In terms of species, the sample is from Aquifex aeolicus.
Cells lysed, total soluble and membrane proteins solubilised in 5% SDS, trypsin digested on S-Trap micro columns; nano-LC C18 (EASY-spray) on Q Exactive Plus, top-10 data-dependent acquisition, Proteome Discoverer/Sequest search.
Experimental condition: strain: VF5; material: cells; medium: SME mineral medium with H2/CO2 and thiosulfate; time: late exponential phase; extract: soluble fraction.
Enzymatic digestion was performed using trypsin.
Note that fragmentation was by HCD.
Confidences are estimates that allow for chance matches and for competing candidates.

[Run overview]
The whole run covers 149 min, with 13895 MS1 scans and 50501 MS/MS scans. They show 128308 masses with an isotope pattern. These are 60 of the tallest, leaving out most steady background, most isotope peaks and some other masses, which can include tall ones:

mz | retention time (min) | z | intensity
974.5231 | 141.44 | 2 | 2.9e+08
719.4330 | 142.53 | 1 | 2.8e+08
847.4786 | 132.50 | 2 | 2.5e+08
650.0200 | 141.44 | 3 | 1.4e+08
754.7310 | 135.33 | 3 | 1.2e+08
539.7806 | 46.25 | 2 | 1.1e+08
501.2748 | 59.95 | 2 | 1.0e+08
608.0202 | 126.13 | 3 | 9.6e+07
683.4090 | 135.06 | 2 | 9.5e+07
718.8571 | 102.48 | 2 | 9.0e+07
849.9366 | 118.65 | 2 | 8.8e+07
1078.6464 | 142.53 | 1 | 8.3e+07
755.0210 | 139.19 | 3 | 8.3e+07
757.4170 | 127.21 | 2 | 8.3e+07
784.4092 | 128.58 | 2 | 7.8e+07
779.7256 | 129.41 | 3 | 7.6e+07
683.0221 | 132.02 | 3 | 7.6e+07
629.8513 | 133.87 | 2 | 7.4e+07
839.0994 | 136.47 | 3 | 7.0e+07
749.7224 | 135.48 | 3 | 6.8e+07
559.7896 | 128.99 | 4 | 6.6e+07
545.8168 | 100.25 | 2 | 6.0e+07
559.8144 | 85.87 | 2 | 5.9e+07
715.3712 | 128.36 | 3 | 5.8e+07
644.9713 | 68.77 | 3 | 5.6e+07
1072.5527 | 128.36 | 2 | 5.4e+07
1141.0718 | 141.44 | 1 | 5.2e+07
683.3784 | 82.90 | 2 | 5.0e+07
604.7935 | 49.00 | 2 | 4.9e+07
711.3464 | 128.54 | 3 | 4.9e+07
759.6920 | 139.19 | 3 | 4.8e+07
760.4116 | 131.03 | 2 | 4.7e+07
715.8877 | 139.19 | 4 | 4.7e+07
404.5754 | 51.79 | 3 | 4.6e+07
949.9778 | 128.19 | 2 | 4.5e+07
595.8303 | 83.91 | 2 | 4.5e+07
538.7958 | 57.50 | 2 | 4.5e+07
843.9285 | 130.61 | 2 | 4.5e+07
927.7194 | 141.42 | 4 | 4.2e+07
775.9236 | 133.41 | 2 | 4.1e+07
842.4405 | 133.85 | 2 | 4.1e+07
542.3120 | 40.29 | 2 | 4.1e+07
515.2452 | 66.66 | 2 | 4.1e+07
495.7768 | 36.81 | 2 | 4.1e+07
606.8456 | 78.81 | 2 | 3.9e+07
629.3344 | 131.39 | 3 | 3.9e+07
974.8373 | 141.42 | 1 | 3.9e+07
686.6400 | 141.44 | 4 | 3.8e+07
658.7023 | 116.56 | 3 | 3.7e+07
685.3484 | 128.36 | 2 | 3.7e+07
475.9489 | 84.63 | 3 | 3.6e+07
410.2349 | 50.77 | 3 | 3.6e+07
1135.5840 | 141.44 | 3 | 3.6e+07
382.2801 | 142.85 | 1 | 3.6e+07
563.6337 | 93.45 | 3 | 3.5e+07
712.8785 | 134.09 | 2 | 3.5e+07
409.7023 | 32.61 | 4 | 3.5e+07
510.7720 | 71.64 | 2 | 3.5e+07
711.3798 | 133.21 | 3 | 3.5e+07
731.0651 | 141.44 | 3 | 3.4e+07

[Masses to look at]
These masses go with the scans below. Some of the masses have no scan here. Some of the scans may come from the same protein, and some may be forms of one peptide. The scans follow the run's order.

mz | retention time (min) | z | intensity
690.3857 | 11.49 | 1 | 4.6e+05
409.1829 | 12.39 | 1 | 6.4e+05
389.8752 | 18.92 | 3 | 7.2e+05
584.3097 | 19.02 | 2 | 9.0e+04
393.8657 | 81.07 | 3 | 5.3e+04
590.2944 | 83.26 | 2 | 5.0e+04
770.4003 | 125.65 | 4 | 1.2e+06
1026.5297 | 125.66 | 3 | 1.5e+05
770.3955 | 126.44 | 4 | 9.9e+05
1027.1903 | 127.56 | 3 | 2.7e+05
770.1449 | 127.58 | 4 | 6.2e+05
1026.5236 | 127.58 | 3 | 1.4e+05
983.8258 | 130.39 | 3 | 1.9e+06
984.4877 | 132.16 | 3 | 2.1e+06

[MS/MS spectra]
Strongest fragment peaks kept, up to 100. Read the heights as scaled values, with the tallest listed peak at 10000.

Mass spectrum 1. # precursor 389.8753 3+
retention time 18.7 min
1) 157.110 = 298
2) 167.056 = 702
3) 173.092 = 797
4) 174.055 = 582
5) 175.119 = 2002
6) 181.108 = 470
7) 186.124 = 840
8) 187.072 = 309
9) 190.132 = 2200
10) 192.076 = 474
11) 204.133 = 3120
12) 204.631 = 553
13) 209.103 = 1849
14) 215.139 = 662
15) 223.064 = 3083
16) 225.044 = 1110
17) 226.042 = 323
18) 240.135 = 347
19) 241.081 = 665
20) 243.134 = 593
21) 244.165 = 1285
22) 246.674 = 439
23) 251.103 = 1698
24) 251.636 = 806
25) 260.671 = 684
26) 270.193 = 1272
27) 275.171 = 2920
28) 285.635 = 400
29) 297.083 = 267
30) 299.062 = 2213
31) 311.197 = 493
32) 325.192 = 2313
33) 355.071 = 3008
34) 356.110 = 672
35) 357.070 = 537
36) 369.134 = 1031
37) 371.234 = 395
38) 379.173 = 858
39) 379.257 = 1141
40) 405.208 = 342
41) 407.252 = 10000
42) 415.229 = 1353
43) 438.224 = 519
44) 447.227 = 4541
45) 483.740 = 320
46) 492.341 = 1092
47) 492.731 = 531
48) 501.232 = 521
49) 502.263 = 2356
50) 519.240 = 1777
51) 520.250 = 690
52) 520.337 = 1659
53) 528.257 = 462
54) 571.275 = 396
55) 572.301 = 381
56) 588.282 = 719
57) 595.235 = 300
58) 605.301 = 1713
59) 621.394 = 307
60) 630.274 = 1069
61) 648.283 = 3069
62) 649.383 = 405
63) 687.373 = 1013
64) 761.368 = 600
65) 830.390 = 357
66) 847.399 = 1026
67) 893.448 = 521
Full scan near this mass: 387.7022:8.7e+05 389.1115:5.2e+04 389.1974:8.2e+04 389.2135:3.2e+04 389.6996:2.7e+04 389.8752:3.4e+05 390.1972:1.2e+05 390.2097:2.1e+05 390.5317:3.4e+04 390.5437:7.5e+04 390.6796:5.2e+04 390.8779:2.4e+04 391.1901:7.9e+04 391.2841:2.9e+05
Ion assignments: y(2)-H2O at 186.12, internal DA at 187.07, y(2) at 204.13, internal IE-CO at 215.14, internal IE at 243.13, b(4)^2 at 260.67, b(2) at 270.19, y(3) at 275.17, b(5)^2 at 325.19, a(3) at 379.26, b(3) at 407.25, b(7)-H2O^2 at 438.22, b(7)^2 at 447.23, a(4) at 492.34, y(5)-H2O at 501.23, y(5) at 519.24, b(4) at 520.34, y(6)-H2O at 630.27, y(6) at 648.28, b(5) at 649.38, y(7) at 761.37, b(7) at 893.45
Leading candidate: RLHIEEDAGK (prob. 75%); RLHLEEDAGK (prob. 25%)
I/L variants: identical fragment masses.
From: Aspartyl/glutamyl-tRNA(Asn/Gln) amidotransferase subunit B (gatB, O66766)

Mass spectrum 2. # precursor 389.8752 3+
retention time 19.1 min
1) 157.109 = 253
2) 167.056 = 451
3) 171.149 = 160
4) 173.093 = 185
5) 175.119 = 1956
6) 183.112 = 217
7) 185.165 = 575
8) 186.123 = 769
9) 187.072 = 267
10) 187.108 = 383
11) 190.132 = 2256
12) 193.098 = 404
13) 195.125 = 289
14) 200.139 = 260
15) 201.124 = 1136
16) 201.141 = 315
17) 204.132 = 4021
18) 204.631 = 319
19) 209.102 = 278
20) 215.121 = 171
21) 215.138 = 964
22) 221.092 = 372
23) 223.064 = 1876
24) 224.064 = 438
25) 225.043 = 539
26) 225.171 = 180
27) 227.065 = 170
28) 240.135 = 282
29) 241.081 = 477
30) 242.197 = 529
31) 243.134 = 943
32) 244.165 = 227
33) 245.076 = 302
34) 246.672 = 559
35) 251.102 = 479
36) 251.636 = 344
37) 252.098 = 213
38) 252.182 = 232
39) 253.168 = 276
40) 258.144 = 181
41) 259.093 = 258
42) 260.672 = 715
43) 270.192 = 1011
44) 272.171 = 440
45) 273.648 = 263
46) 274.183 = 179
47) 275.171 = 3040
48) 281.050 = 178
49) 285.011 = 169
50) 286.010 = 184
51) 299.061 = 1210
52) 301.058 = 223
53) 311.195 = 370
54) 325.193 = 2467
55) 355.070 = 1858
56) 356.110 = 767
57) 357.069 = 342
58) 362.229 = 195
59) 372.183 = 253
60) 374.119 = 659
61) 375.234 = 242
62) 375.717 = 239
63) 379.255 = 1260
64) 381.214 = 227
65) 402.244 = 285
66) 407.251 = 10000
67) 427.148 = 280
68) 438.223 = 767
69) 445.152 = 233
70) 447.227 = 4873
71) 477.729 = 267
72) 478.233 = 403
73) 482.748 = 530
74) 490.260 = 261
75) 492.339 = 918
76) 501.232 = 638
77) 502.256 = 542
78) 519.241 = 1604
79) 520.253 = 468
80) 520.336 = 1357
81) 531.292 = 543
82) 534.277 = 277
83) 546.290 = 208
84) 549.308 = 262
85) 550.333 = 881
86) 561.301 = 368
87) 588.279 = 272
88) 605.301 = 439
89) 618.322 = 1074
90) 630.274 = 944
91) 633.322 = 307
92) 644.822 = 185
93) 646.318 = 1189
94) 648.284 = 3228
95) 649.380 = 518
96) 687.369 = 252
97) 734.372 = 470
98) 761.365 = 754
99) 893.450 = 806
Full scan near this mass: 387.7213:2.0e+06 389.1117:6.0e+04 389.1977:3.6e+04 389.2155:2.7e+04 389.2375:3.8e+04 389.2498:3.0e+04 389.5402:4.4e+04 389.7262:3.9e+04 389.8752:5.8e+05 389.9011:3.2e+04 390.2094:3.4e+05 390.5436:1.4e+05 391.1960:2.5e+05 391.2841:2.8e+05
Ion assignments: y(2)-H2O at 186.12, internal DA at 187.07, y(2)-NH3 at 187.11, b(3)-H2O^2 at 195.13, y(2) at 204.13, internal IE-CO at 215.14, internal ED-H2O at 227.07, internal EE-H2O at 241.08, a(2) at 242.20, internal IE at 243.13, internal ED at 245.08, b(2)-H2O at 252.18, b(2)-NH3 at 253.17, y(3)-NH3 at 258.14, internal EE at 259.09, b(4)^2 at 260.67, b(2) at 270.19, y(3) at 275.17, b(5)^2 at 325.19, internal EED-H2O at 356.11, internal EED at 374.12, a(3) at 379.26, b(3) at 407.25, b(7)-H2O^2 at 438.22, b(7)^2 at 447.23, b(8)^2 at 482.75, a(4) at 492.34, y(5)-H2O at 501.23, b(9)-H2O^2 at 502.26, y(5) at 519.24, b(4) at 520.34, y(6)-H2O at 630.27, y(6) at 648.28, b(5) at 649.38, y(7) at 761.37, b(7) at 893.45
Leading candidate: RLHIEEDAGK (prob. 75%); RLHLEEDAGK (prob. 25%)
I/L variants: identical fragment masses.
From: Aspartyl/glutamyl-tRNA(Asn/Gln) amidotransferase subunit B (gatB, O66766)

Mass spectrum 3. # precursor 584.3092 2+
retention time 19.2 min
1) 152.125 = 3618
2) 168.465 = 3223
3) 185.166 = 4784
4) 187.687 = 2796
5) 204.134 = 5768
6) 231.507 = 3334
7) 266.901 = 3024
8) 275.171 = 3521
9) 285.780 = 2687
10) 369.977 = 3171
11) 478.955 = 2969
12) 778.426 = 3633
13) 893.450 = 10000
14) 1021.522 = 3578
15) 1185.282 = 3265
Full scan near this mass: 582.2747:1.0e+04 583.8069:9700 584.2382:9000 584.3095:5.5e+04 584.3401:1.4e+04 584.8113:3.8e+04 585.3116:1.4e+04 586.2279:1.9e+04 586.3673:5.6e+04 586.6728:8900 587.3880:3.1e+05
Ion assignments: y(2) at 204.13, y(3) at 275.17, b(6) at 778.43, b(7) at 893.45, b(9) at 1021.52
Leading candidate: RLHIEEDAGK (prob. 65%); RLHLEEDAGK (prob. 25%)
I/L variants: identical fragment masses.
From: Aspartyl/glutamyl-tRNA(Asn/Gln) amidotransferase subunit B (gatB, O66766)

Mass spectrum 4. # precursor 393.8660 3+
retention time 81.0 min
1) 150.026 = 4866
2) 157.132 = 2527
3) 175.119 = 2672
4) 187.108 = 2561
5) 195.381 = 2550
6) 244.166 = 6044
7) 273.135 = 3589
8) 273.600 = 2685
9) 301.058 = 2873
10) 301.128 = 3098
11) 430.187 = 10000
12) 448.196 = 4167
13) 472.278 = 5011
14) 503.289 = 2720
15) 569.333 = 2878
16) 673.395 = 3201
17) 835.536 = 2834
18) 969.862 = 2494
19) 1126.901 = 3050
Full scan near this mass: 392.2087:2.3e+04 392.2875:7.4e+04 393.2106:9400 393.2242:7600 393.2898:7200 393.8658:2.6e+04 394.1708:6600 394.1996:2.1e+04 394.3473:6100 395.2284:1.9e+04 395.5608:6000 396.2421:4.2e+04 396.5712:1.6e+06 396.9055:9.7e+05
Ion assignments: y(2) at 244.17, a(2) at 273.14, b(2) at 301.13, b(3)-H2O at 430.19, b(3) at 448.20, y(4) at 472.28, y(5) at 569.33
Leading candidate: HYFYPDLPK (prob. 99%)
From: Aspartyl/glutamyl-tRNA(Asn/Gln) amidotransferase subunit B (gatB, O66766)

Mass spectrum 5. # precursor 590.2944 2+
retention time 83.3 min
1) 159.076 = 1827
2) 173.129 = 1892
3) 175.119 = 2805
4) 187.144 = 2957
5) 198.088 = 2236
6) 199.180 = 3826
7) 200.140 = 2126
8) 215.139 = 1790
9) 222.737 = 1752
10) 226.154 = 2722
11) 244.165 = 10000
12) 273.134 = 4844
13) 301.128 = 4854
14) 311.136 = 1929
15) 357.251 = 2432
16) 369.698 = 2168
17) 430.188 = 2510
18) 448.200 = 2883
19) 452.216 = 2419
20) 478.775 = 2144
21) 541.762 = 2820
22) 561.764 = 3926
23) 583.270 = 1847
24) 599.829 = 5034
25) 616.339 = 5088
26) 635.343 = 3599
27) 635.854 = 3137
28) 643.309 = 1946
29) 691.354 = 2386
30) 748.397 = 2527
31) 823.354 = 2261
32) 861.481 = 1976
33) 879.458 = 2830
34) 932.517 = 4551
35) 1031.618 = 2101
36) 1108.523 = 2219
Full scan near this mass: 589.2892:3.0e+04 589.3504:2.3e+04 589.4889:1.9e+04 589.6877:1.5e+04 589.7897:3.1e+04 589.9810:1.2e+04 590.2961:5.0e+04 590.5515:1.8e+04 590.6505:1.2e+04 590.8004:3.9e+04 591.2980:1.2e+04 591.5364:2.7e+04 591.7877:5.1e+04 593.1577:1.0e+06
The same neutral mass as scan 4, at another charge, but 2 min later. Recurring here: scan 4's b(2), b(3) and y(2).
Ion assignments: y(2)-H2O at 226.15, y(2) at 244.17, a(2) at 273.13, b(2) at 301.13, y(3) at 357.25, b(3)-H2O at 430.19, b(3) at 448.20, b(6) at 823.35, y(7) at 879.46
Leading candidate: HYFYPDLPK (prob. 98%)
From: Aspartyl/glutamyl-tRNA(Asn/Gln) amidotransferase subunit B (gatB, O66766)

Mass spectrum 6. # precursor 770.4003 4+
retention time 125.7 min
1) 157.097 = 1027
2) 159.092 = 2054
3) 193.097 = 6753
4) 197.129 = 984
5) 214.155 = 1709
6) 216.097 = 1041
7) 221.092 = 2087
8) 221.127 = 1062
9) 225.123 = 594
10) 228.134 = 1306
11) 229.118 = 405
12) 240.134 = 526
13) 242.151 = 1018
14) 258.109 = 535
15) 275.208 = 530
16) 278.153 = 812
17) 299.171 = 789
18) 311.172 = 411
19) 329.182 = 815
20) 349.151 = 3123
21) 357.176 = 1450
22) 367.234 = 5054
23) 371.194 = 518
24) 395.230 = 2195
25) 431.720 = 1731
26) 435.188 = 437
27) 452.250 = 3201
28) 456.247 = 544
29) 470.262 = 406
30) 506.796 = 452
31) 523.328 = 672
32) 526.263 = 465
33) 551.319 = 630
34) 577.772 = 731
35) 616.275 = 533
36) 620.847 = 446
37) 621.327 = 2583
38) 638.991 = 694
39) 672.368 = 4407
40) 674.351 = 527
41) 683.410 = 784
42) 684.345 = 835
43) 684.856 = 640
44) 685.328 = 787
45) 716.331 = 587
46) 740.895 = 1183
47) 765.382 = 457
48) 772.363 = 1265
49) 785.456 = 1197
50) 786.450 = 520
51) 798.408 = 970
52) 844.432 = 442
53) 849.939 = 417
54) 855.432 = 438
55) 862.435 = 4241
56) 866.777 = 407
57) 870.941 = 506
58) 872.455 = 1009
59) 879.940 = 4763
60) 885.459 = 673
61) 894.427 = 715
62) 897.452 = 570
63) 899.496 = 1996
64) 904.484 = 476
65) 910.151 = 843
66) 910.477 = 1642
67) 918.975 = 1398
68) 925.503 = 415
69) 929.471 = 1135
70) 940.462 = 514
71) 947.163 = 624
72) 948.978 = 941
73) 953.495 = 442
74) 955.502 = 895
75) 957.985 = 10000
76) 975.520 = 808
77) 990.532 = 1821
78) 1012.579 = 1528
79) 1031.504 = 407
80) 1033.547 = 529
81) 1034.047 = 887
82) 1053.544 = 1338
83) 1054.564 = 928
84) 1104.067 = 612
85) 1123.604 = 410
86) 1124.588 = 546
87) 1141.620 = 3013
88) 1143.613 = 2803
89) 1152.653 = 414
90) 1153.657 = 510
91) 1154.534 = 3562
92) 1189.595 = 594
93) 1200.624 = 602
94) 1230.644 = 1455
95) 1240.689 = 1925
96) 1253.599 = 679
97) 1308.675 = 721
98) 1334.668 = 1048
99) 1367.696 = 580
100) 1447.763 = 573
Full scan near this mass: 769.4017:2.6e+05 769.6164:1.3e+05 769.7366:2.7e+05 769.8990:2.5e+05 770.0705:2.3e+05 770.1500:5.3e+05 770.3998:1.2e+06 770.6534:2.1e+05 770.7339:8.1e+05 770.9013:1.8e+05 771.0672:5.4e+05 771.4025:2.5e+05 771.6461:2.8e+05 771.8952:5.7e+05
Ion assignments: Imm-W at 159.09, a(2) at 193.10, b(2) at 221.09, y(2) at 275.21, internal QIS-H2O at 311.17, internal QIS at 329.18, b(3) at 349.15, internal ELN at 357.18, internal VELN at 456.25, internal ELNL at 470.26, y(9)^2 at 506.80, internal PNGEK at 526.26, y(11)^2 at 620.85, y(6) at 672.37, y(7) at 785.46, y(15)^2 at 849.94, y(23)^3 at 872.46, y(16)^2 at 885.46, y(8) at 899.50, y(24)^3 at 910.15, y(24)^3 13C at 910.48, y(18)^2 at 990.53, y(9) at 1012.58, y(10)-H2O at 1123.60, y(10)-NH3 at 1124.59, y(10) at 1141.62, y(21)^2 at 1200.62, y(11) at 1240.69
Leading candidate: GYQISQYEKPLATNGWVELNLPNGEKK picked at isotope +2 (prob. 98%)
From: Aspartyl/glutamyl-tRNA(Asn/Gln) amidotransferase subunit B (gatB, O66766)

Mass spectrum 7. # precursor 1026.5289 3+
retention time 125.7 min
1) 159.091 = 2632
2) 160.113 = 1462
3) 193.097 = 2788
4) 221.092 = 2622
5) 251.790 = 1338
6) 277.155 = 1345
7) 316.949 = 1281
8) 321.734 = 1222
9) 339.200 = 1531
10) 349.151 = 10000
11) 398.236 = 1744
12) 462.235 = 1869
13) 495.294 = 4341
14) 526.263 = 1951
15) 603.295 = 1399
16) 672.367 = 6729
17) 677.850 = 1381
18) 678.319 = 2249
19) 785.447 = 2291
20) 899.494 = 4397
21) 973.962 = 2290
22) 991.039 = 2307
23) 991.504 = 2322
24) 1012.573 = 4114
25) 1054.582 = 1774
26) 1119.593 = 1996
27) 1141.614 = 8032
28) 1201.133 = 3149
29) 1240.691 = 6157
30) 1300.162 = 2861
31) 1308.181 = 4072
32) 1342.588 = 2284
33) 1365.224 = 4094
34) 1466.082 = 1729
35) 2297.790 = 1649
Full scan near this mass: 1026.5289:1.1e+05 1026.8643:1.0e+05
Ion assignments: Imm-W at 159.09, a(2) at 193.10, b(2) at 221.09, b(3) at 349.15, b(4) at 462.24, internal PNGEK at 526.26, y(6) at 672.37, y(7) at 785.45, y(8) at 899.49, y(9) at 1012.57, y(20)^2 at 1119.59, y(10) at 1141.61, y(21)^2 at 1201.13, y(11) at 1240.69, y(24)^2 at 1365.22
Leading candidate: GYQISQYEKPLATN(deam)GWVELNLPNGEKK (prob. 55%); GYQISQYEKPLATNGWVELNLPNGEKK picked at isotope +1 (prob. 35%)
The extra dalton could be deamidation or an isotope peak.
From: Aspartyl/glutamyl-tRNA(Asn/Gln) amidotransferase subunit B (gatB, O66766)

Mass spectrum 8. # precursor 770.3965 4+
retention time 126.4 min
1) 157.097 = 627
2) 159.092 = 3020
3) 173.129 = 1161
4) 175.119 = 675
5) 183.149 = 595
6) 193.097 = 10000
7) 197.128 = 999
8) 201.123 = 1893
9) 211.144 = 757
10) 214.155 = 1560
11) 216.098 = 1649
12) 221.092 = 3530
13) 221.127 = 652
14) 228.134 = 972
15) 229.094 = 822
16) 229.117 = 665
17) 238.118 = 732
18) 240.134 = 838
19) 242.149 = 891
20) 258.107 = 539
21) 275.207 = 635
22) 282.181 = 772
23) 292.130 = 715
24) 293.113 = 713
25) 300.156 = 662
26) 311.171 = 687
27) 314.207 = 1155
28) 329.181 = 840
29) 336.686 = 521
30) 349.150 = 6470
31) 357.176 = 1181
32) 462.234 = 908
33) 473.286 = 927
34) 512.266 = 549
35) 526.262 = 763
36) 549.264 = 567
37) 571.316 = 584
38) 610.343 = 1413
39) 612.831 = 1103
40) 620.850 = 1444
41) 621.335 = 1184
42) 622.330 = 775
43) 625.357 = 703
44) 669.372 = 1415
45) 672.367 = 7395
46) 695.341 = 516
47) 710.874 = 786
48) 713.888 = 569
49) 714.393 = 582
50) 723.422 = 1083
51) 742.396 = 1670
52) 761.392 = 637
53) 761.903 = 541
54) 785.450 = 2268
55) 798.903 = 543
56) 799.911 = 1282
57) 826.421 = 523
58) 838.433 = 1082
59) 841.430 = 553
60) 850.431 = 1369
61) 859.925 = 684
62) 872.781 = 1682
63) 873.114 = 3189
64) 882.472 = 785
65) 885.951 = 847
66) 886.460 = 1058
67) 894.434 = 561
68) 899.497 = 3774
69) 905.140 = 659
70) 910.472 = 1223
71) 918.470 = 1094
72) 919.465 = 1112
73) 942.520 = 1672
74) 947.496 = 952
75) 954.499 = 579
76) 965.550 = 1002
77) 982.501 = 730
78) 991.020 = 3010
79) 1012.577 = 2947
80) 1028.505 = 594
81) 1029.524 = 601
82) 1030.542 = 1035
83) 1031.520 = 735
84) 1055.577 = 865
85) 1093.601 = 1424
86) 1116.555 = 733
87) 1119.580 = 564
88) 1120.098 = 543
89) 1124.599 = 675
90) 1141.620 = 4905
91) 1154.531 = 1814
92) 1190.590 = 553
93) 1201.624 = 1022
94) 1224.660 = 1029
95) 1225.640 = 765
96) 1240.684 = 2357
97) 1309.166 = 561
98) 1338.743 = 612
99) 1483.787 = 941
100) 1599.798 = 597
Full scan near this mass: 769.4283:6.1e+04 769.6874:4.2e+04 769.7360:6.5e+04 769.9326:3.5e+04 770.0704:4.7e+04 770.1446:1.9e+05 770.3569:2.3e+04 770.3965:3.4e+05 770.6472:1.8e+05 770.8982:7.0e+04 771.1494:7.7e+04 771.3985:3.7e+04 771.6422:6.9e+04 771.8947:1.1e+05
Ion assignments: Imm-W at 159.09, internal IS-CO at 173.13, internal PL-CO at 183.15, a(2) at 193.10, internal IS at 201.12, internal PL at 211.14, internal QI-CO at 214.16, internal SQ at 216.10, b(2) at 221.09, internal LN at 228.13, internal VE at 229.12, internal QI at 242.15, y(2) at 275.21, internal PLA at 282.18, internal YQ at 292.13, internal YE at 293.11, internal QIS-H2O at 311.17, internal QIS at 329.18, y(6)^2 at 336.69, b(3) at 349.15, internal ELN at 357.18, b(4) at 462.23, internal PNGEK at 526.26, b(5) at 549.26, y(10)^2 at 571.32, y(11)^2 at 620.85, y(6) at 672.37, y(12)^2 at 713.89, y(12)^2 13C at 714.39, y(13)^2 at 742.40, y(7) at 785.45, y(14)^2 at 799.91, y(15)-H2O^2 at 841.43, y(15)^2 at 850.43, y(23)^3 at 872.78, y(23)^3 13C at 873.11, y(8)-NH3 at 882.47, y(16)^2 at 885.95, y(16)^2 13C at 886.46, y(8) at 899.50, y(24)^3 at 910.47, y(18)-NH3^2 at 982.50, y(18)^2 at 991.02, y(9) at 1012.58, y(20)^2 at 1119.58, y(10)-NH3 at 1124.60, y(10) at 1141.62, y(11) at 1240.68, y(13) at 1483.79
Leading candidate: GYQISQYEKPLATN(deam)GWVELNLPNGEKK picked at isotope +1 (prob. 90%)
From: Aspartyl/glutamyl-tRNA(Asn/Gln) amidotransferase subunit B (gatB, O66766)

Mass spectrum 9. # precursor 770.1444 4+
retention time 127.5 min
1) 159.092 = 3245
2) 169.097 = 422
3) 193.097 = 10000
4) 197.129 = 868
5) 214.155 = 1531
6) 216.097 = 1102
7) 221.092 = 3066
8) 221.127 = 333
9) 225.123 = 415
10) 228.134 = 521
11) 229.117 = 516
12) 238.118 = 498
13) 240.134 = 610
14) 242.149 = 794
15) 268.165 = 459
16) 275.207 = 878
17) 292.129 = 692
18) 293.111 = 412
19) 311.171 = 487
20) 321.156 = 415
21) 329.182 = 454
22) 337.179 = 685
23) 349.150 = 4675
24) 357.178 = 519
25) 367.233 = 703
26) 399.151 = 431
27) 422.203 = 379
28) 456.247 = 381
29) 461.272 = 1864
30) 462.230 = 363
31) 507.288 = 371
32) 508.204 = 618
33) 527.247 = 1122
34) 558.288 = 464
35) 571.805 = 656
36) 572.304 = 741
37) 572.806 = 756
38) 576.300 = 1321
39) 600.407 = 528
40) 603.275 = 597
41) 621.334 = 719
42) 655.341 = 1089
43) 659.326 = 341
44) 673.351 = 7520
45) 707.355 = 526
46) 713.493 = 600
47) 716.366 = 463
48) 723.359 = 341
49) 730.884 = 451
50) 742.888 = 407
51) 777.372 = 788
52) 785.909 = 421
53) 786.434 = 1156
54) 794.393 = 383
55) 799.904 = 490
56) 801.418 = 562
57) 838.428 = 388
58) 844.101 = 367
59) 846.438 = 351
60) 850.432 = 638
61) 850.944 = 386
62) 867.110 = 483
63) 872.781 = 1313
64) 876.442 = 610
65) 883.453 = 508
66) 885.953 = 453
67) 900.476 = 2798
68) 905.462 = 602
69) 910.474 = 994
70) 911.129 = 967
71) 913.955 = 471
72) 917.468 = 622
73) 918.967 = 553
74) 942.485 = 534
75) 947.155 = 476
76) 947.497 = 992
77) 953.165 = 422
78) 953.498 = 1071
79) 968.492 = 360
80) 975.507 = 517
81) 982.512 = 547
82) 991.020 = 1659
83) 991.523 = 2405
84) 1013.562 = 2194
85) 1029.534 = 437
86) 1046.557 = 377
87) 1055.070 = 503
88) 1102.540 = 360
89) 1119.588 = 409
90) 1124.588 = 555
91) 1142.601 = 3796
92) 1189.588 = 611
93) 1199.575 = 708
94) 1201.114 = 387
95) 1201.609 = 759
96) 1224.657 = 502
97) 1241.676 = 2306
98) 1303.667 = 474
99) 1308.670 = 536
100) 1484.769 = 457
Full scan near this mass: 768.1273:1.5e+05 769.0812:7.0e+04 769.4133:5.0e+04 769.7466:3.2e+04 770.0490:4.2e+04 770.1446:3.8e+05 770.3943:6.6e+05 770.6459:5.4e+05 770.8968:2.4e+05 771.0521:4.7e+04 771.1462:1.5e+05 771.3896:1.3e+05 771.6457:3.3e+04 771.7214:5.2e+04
Ion assignments: Imm-W at 159.09, a(2) at 193.10, internal QI-CO at 214.16, internal SQ at 216.10, b(2) at 221.09, y(6)^3 at 225.12, internal LN at 228.13, internal VE at 229.12, internal QI at 242.15, y(2) at 275.21, internal YQ at 292.13, internal YE at 293.11, internal QIS-H2O at 311.17, a(3) at 321.16, internal QIS at 329.18, y(6)^2 at 337.18, b(3) at 349.15, internal ELN at 357.18, internal PN(deam)GE at 399.15, internal VELN at 456.25, y(4) at 461.27, b(4) at 462.23, y(9)^2 at 507.29, internal SQYE at 508.20, internal PN(deam)GEK at 527.25, y(5)-H2O at 558.29, y(10)^2 at 571.81, y(10)^2 13C at 572.30, y(10)^2 13C2 at 572.81, y(5) at 576.30, y(11)^2 at 621.33, y(6)-H2O at 655.34, y(6) at 673.35, y(13)^2 at 742.89, y(7) at 786.43, y(14)^2 at 799.90, y(15)^2 at 850.43, y(23)^3 at 872.78, y(8)-NH3 at 883.45, y(16)^2 at 885.95, y(8) at 900.48, y(24)^3 at 910.47, y(17)^2 at 942.49, y(25)^3 at 953.17, y(25)^3 13C at 953.50, b(17)^2 at 968.49, y(18)-NH3^2 at 982.51, y(18)^2 at 991.02, y(18)^2 13C at 991.52, y(9) at 1013.56, y(19)-NH3^2 at 1046.56, y(19)^2 at 1055.07, y(20)^2 at 1119.59, y(10)-H2O at 1124.59, y(10) at 1142.60, y(21)^2 at 1201.11, y(21)^2 13C at 1201.61, y(11)-NH3 at 1224.66, y(11) at 1241.68, y(23)^2 at 1308.67, y(13) at 1484.77
Leading candidate: GYQISQYEKPLATNGWVELNLPN(deam)GEKK (prob. 99%)
From: Aspartyl/glutamyl-tRNA(Asn/Gln) amidotransferase subunit B (gatB, O66766)

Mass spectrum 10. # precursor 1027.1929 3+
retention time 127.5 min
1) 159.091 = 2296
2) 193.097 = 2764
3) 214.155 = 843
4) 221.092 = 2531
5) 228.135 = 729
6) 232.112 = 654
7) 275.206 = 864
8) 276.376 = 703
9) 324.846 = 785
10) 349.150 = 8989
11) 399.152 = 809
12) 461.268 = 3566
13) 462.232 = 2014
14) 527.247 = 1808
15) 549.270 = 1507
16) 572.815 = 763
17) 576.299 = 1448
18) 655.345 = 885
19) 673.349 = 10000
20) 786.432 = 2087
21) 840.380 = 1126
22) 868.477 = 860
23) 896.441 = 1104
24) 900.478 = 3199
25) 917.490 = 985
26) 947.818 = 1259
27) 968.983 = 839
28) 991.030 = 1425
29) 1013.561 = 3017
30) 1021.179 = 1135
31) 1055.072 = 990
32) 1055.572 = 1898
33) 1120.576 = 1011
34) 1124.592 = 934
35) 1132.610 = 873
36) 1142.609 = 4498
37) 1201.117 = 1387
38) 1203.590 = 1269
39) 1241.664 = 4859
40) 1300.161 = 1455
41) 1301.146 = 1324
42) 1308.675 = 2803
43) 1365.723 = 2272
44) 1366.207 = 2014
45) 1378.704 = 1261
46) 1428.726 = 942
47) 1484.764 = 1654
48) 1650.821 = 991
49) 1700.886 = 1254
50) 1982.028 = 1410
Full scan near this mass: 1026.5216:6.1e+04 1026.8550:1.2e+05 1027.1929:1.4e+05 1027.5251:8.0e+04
Ion assignments: Imm-W at 159.09, a(2) at 193.10, b(2) at 221.09, internal LN at 228.14, y(2) at 275.21, b(3) at 349.15, internal PN(deam)GE at 399.15, y(4) at 461.27, b(4) at 462.23, internal PN(deam)GEK at 527.25, b(5) at 549.27, y(5) at 576.30, y(6)-H2O at 655.35, y(6) at 673.35, y(7) at 786.43, b(7) at 840.38, y(8) at 900.48, y(18)^2 at 991.03, y(9) at 1013.56, y(19)^2 at 1055.07, y(19)^2 13C at 1055.57, y(10)-H2O at 1124.59, y(10) at 1142.61, y(21)^2 at 1201.12, y(11) at 1241.66, b(23)-H2O^2 at 1300.16, y(23)^2 at 1308.68, b(12) at 1378.70, y(13) at 1484.76, b(15) at 1650.82
Leading candidate: GYQISQYEKPLATNGWVELNLPN(deam)GEKK picked at isotope +2 (prob. 85%)
From: Aspartyl/glutamyl-tRNA(Asn/Gln) amidotransferase subunit B (gatB, O66766)

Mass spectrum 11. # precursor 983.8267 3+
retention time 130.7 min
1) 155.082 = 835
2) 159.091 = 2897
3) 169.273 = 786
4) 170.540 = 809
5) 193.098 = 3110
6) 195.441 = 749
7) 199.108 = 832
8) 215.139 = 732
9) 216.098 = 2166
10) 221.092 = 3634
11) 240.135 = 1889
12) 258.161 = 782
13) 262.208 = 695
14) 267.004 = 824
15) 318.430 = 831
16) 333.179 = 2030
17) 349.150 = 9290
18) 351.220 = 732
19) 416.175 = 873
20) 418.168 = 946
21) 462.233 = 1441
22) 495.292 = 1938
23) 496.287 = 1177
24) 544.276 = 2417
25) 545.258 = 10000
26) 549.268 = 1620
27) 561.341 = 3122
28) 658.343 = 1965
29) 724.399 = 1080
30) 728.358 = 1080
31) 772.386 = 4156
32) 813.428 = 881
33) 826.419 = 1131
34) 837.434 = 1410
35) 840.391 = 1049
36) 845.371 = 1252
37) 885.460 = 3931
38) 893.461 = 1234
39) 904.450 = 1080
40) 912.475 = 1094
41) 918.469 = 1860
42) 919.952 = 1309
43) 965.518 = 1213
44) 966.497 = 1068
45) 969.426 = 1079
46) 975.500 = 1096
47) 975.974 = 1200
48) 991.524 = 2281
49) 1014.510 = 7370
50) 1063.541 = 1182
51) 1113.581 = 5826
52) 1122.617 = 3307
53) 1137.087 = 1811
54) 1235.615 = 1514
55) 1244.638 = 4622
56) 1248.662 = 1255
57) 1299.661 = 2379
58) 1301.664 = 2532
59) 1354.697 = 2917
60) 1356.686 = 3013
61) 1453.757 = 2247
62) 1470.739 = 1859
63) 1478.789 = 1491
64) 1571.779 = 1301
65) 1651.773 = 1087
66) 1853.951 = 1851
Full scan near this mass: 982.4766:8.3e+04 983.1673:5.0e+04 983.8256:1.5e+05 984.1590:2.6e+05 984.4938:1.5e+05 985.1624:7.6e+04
Against scan 9, the neutral mass is about 128.09 Da lighter. Recurring here: scan 9's b(2), b(3) and b(4). Moved by the same mass: that scan's y(4) to 333.18 (y(3) here), y(6) to 545.26 (y(5) here), y(7) to 658.34 (y(6) here), y(8) to 772.39 (y(7) here), y(9) to 885.46 (y(8) here).
Ion assignments: Imm-W at 159.09, a(2) at 193.10, internal SQ at 216.10, b(2) at 221.09, y(3) at 333.18, b(3) at 349.15, b(4) at 462.23, y(5) at 545.26, b(5) at 549.27, y(6) at 658.34, y(7) at 772.39, b(7) at 840.39, y(8) at 885.46, y(17)-NH3^2 at 918.47, b(8) at 969.43, y(9) at 1014.51, y(10) at 1113.58, y(20)^2 at 1137.09, y(22)-H2O^2 at 1235.62, y(22)^2 at 1244.64, y(11) at 1299.66, y(12) at 1356.69, y(13) at 1470.74, y(14) at 1571.78
Leading candidate: GYQISQYEKPLATNGWVELNLPN(deam)GEK (prob. 98%)
From: Aspartyl/glutamyl-tRNA(Asn/Gln) amidotransferase subunit B (gatB, O66766)

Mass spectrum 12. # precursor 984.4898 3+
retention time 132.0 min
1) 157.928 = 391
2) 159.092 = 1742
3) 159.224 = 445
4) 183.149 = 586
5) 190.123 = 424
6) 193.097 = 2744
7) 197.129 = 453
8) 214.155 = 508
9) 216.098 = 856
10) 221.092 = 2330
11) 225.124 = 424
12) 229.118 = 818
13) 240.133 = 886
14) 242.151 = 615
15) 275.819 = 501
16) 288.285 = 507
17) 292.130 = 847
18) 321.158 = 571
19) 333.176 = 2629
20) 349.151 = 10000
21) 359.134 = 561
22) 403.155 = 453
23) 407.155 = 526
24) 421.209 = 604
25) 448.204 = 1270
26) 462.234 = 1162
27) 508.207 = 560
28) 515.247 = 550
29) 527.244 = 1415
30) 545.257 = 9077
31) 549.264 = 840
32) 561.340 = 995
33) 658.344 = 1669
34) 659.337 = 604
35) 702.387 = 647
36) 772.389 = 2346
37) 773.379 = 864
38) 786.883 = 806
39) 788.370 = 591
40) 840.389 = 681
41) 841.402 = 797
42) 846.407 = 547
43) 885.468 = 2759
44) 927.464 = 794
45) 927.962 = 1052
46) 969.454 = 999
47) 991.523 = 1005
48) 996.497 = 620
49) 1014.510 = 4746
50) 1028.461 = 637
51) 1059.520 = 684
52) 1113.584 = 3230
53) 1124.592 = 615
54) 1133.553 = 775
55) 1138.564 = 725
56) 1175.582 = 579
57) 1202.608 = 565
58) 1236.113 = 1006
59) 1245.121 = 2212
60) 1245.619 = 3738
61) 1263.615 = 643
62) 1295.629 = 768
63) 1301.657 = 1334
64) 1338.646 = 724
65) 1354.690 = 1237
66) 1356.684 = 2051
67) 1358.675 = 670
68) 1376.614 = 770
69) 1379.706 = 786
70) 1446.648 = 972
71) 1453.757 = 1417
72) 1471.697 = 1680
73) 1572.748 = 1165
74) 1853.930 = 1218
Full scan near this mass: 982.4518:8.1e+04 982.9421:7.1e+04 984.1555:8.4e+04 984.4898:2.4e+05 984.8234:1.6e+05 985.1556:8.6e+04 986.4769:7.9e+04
Ion assignments: Imm-W at 159.09, a(2) at 193.10, internal QI-CO at 214.16, internal SQ at 216.10, b(2) at 221.09, internal VE at 229.12, internal QI at 242.15, internal YQ at 292.13, a(3) at 321.16, y(3) at 333.18, b(3) at 349.15, internal YEK at 421.21, y(4) at 448.20, b(4) at 462.23, internal SQYE at 508.21, y(5)-H2O at 527.24, y(5) at 545.26, b(5) at 549.26, y(6) at 658.34, y(7) at 772.39, b(7) at 840.39, y(8) at 885.47, y(9)-H2O at 996.50, y(9) at 1014.51, y(10) at 1113.58, y(22)-NH3^2 at 1236.11, y(12) at 1356.68
Leading candidate: GYQISQYEKPLATNGWVELNLPN(deam)GEK picked at isotope +2 (prob. 65%)
From: Aspartyl/glutamyl-tRNA(Asn/Gln) amidotransferase subunit B (gatB, O66766), if the peptide is right

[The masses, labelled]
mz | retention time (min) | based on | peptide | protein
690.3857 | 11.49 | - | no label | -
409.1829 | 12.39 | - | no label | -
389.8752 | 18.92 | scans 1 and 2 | RLHIEEDAGK (I or L uncertain) | gatB
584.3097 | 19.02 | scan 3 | RLHIEEDAGK (I or L uncertain) | gatB
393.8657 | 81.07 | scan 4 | HYFYPDLPK | gatB
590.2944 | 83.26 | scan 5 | HYFYPDLPK | gatB
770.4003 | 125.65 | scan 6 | GYQISQYEKPLATNGWVELNLPNGEKK picked at isotope +2 | gatB
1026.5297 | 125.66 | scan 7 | GYQISQYEKPLATN(deam)GWVELNLPNGEKK (uncertain) | gatB
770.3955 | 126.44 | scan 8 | GYQISQYEKPLATN(deam)GWVELNLPNGEKK picked at isotope +1 | gatB
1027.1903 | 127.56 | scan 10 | GYQISQYEKPLATNGWVELNLPN(deam)GEKK picked at isotope +2 | gatB
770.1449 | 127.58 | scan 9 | GYQISQYEKPLATNGWVELNLPN(deam)GEKK | gatB
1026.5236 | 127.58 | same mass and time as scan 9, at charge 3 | GYQISQYEKPLATNGWVELNLPN(deam)GEKK | gatB
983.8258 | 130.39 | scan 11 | GYQISQYEKPLATNGWVELNLPN(deam)GEK | gatB
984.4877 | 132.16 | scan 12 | GYQISQYEKPLATNGWVELNLPN(deam)GEK picked at isotope +2 (uncertain) | gatB, if the peptide is right

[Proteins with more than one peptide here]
- Scans 1, 2, 3, 4, 5, 6, 7, 8, 9, 10 and 11: 4 peptides of Aspartyl/glutamyl-tRNA(Asn/Gln) amidotransferase subunit B (gatB, O66766). These scans cover residues 82-117 and 123-132 of its 478 residues. Scan 12 may belong here too.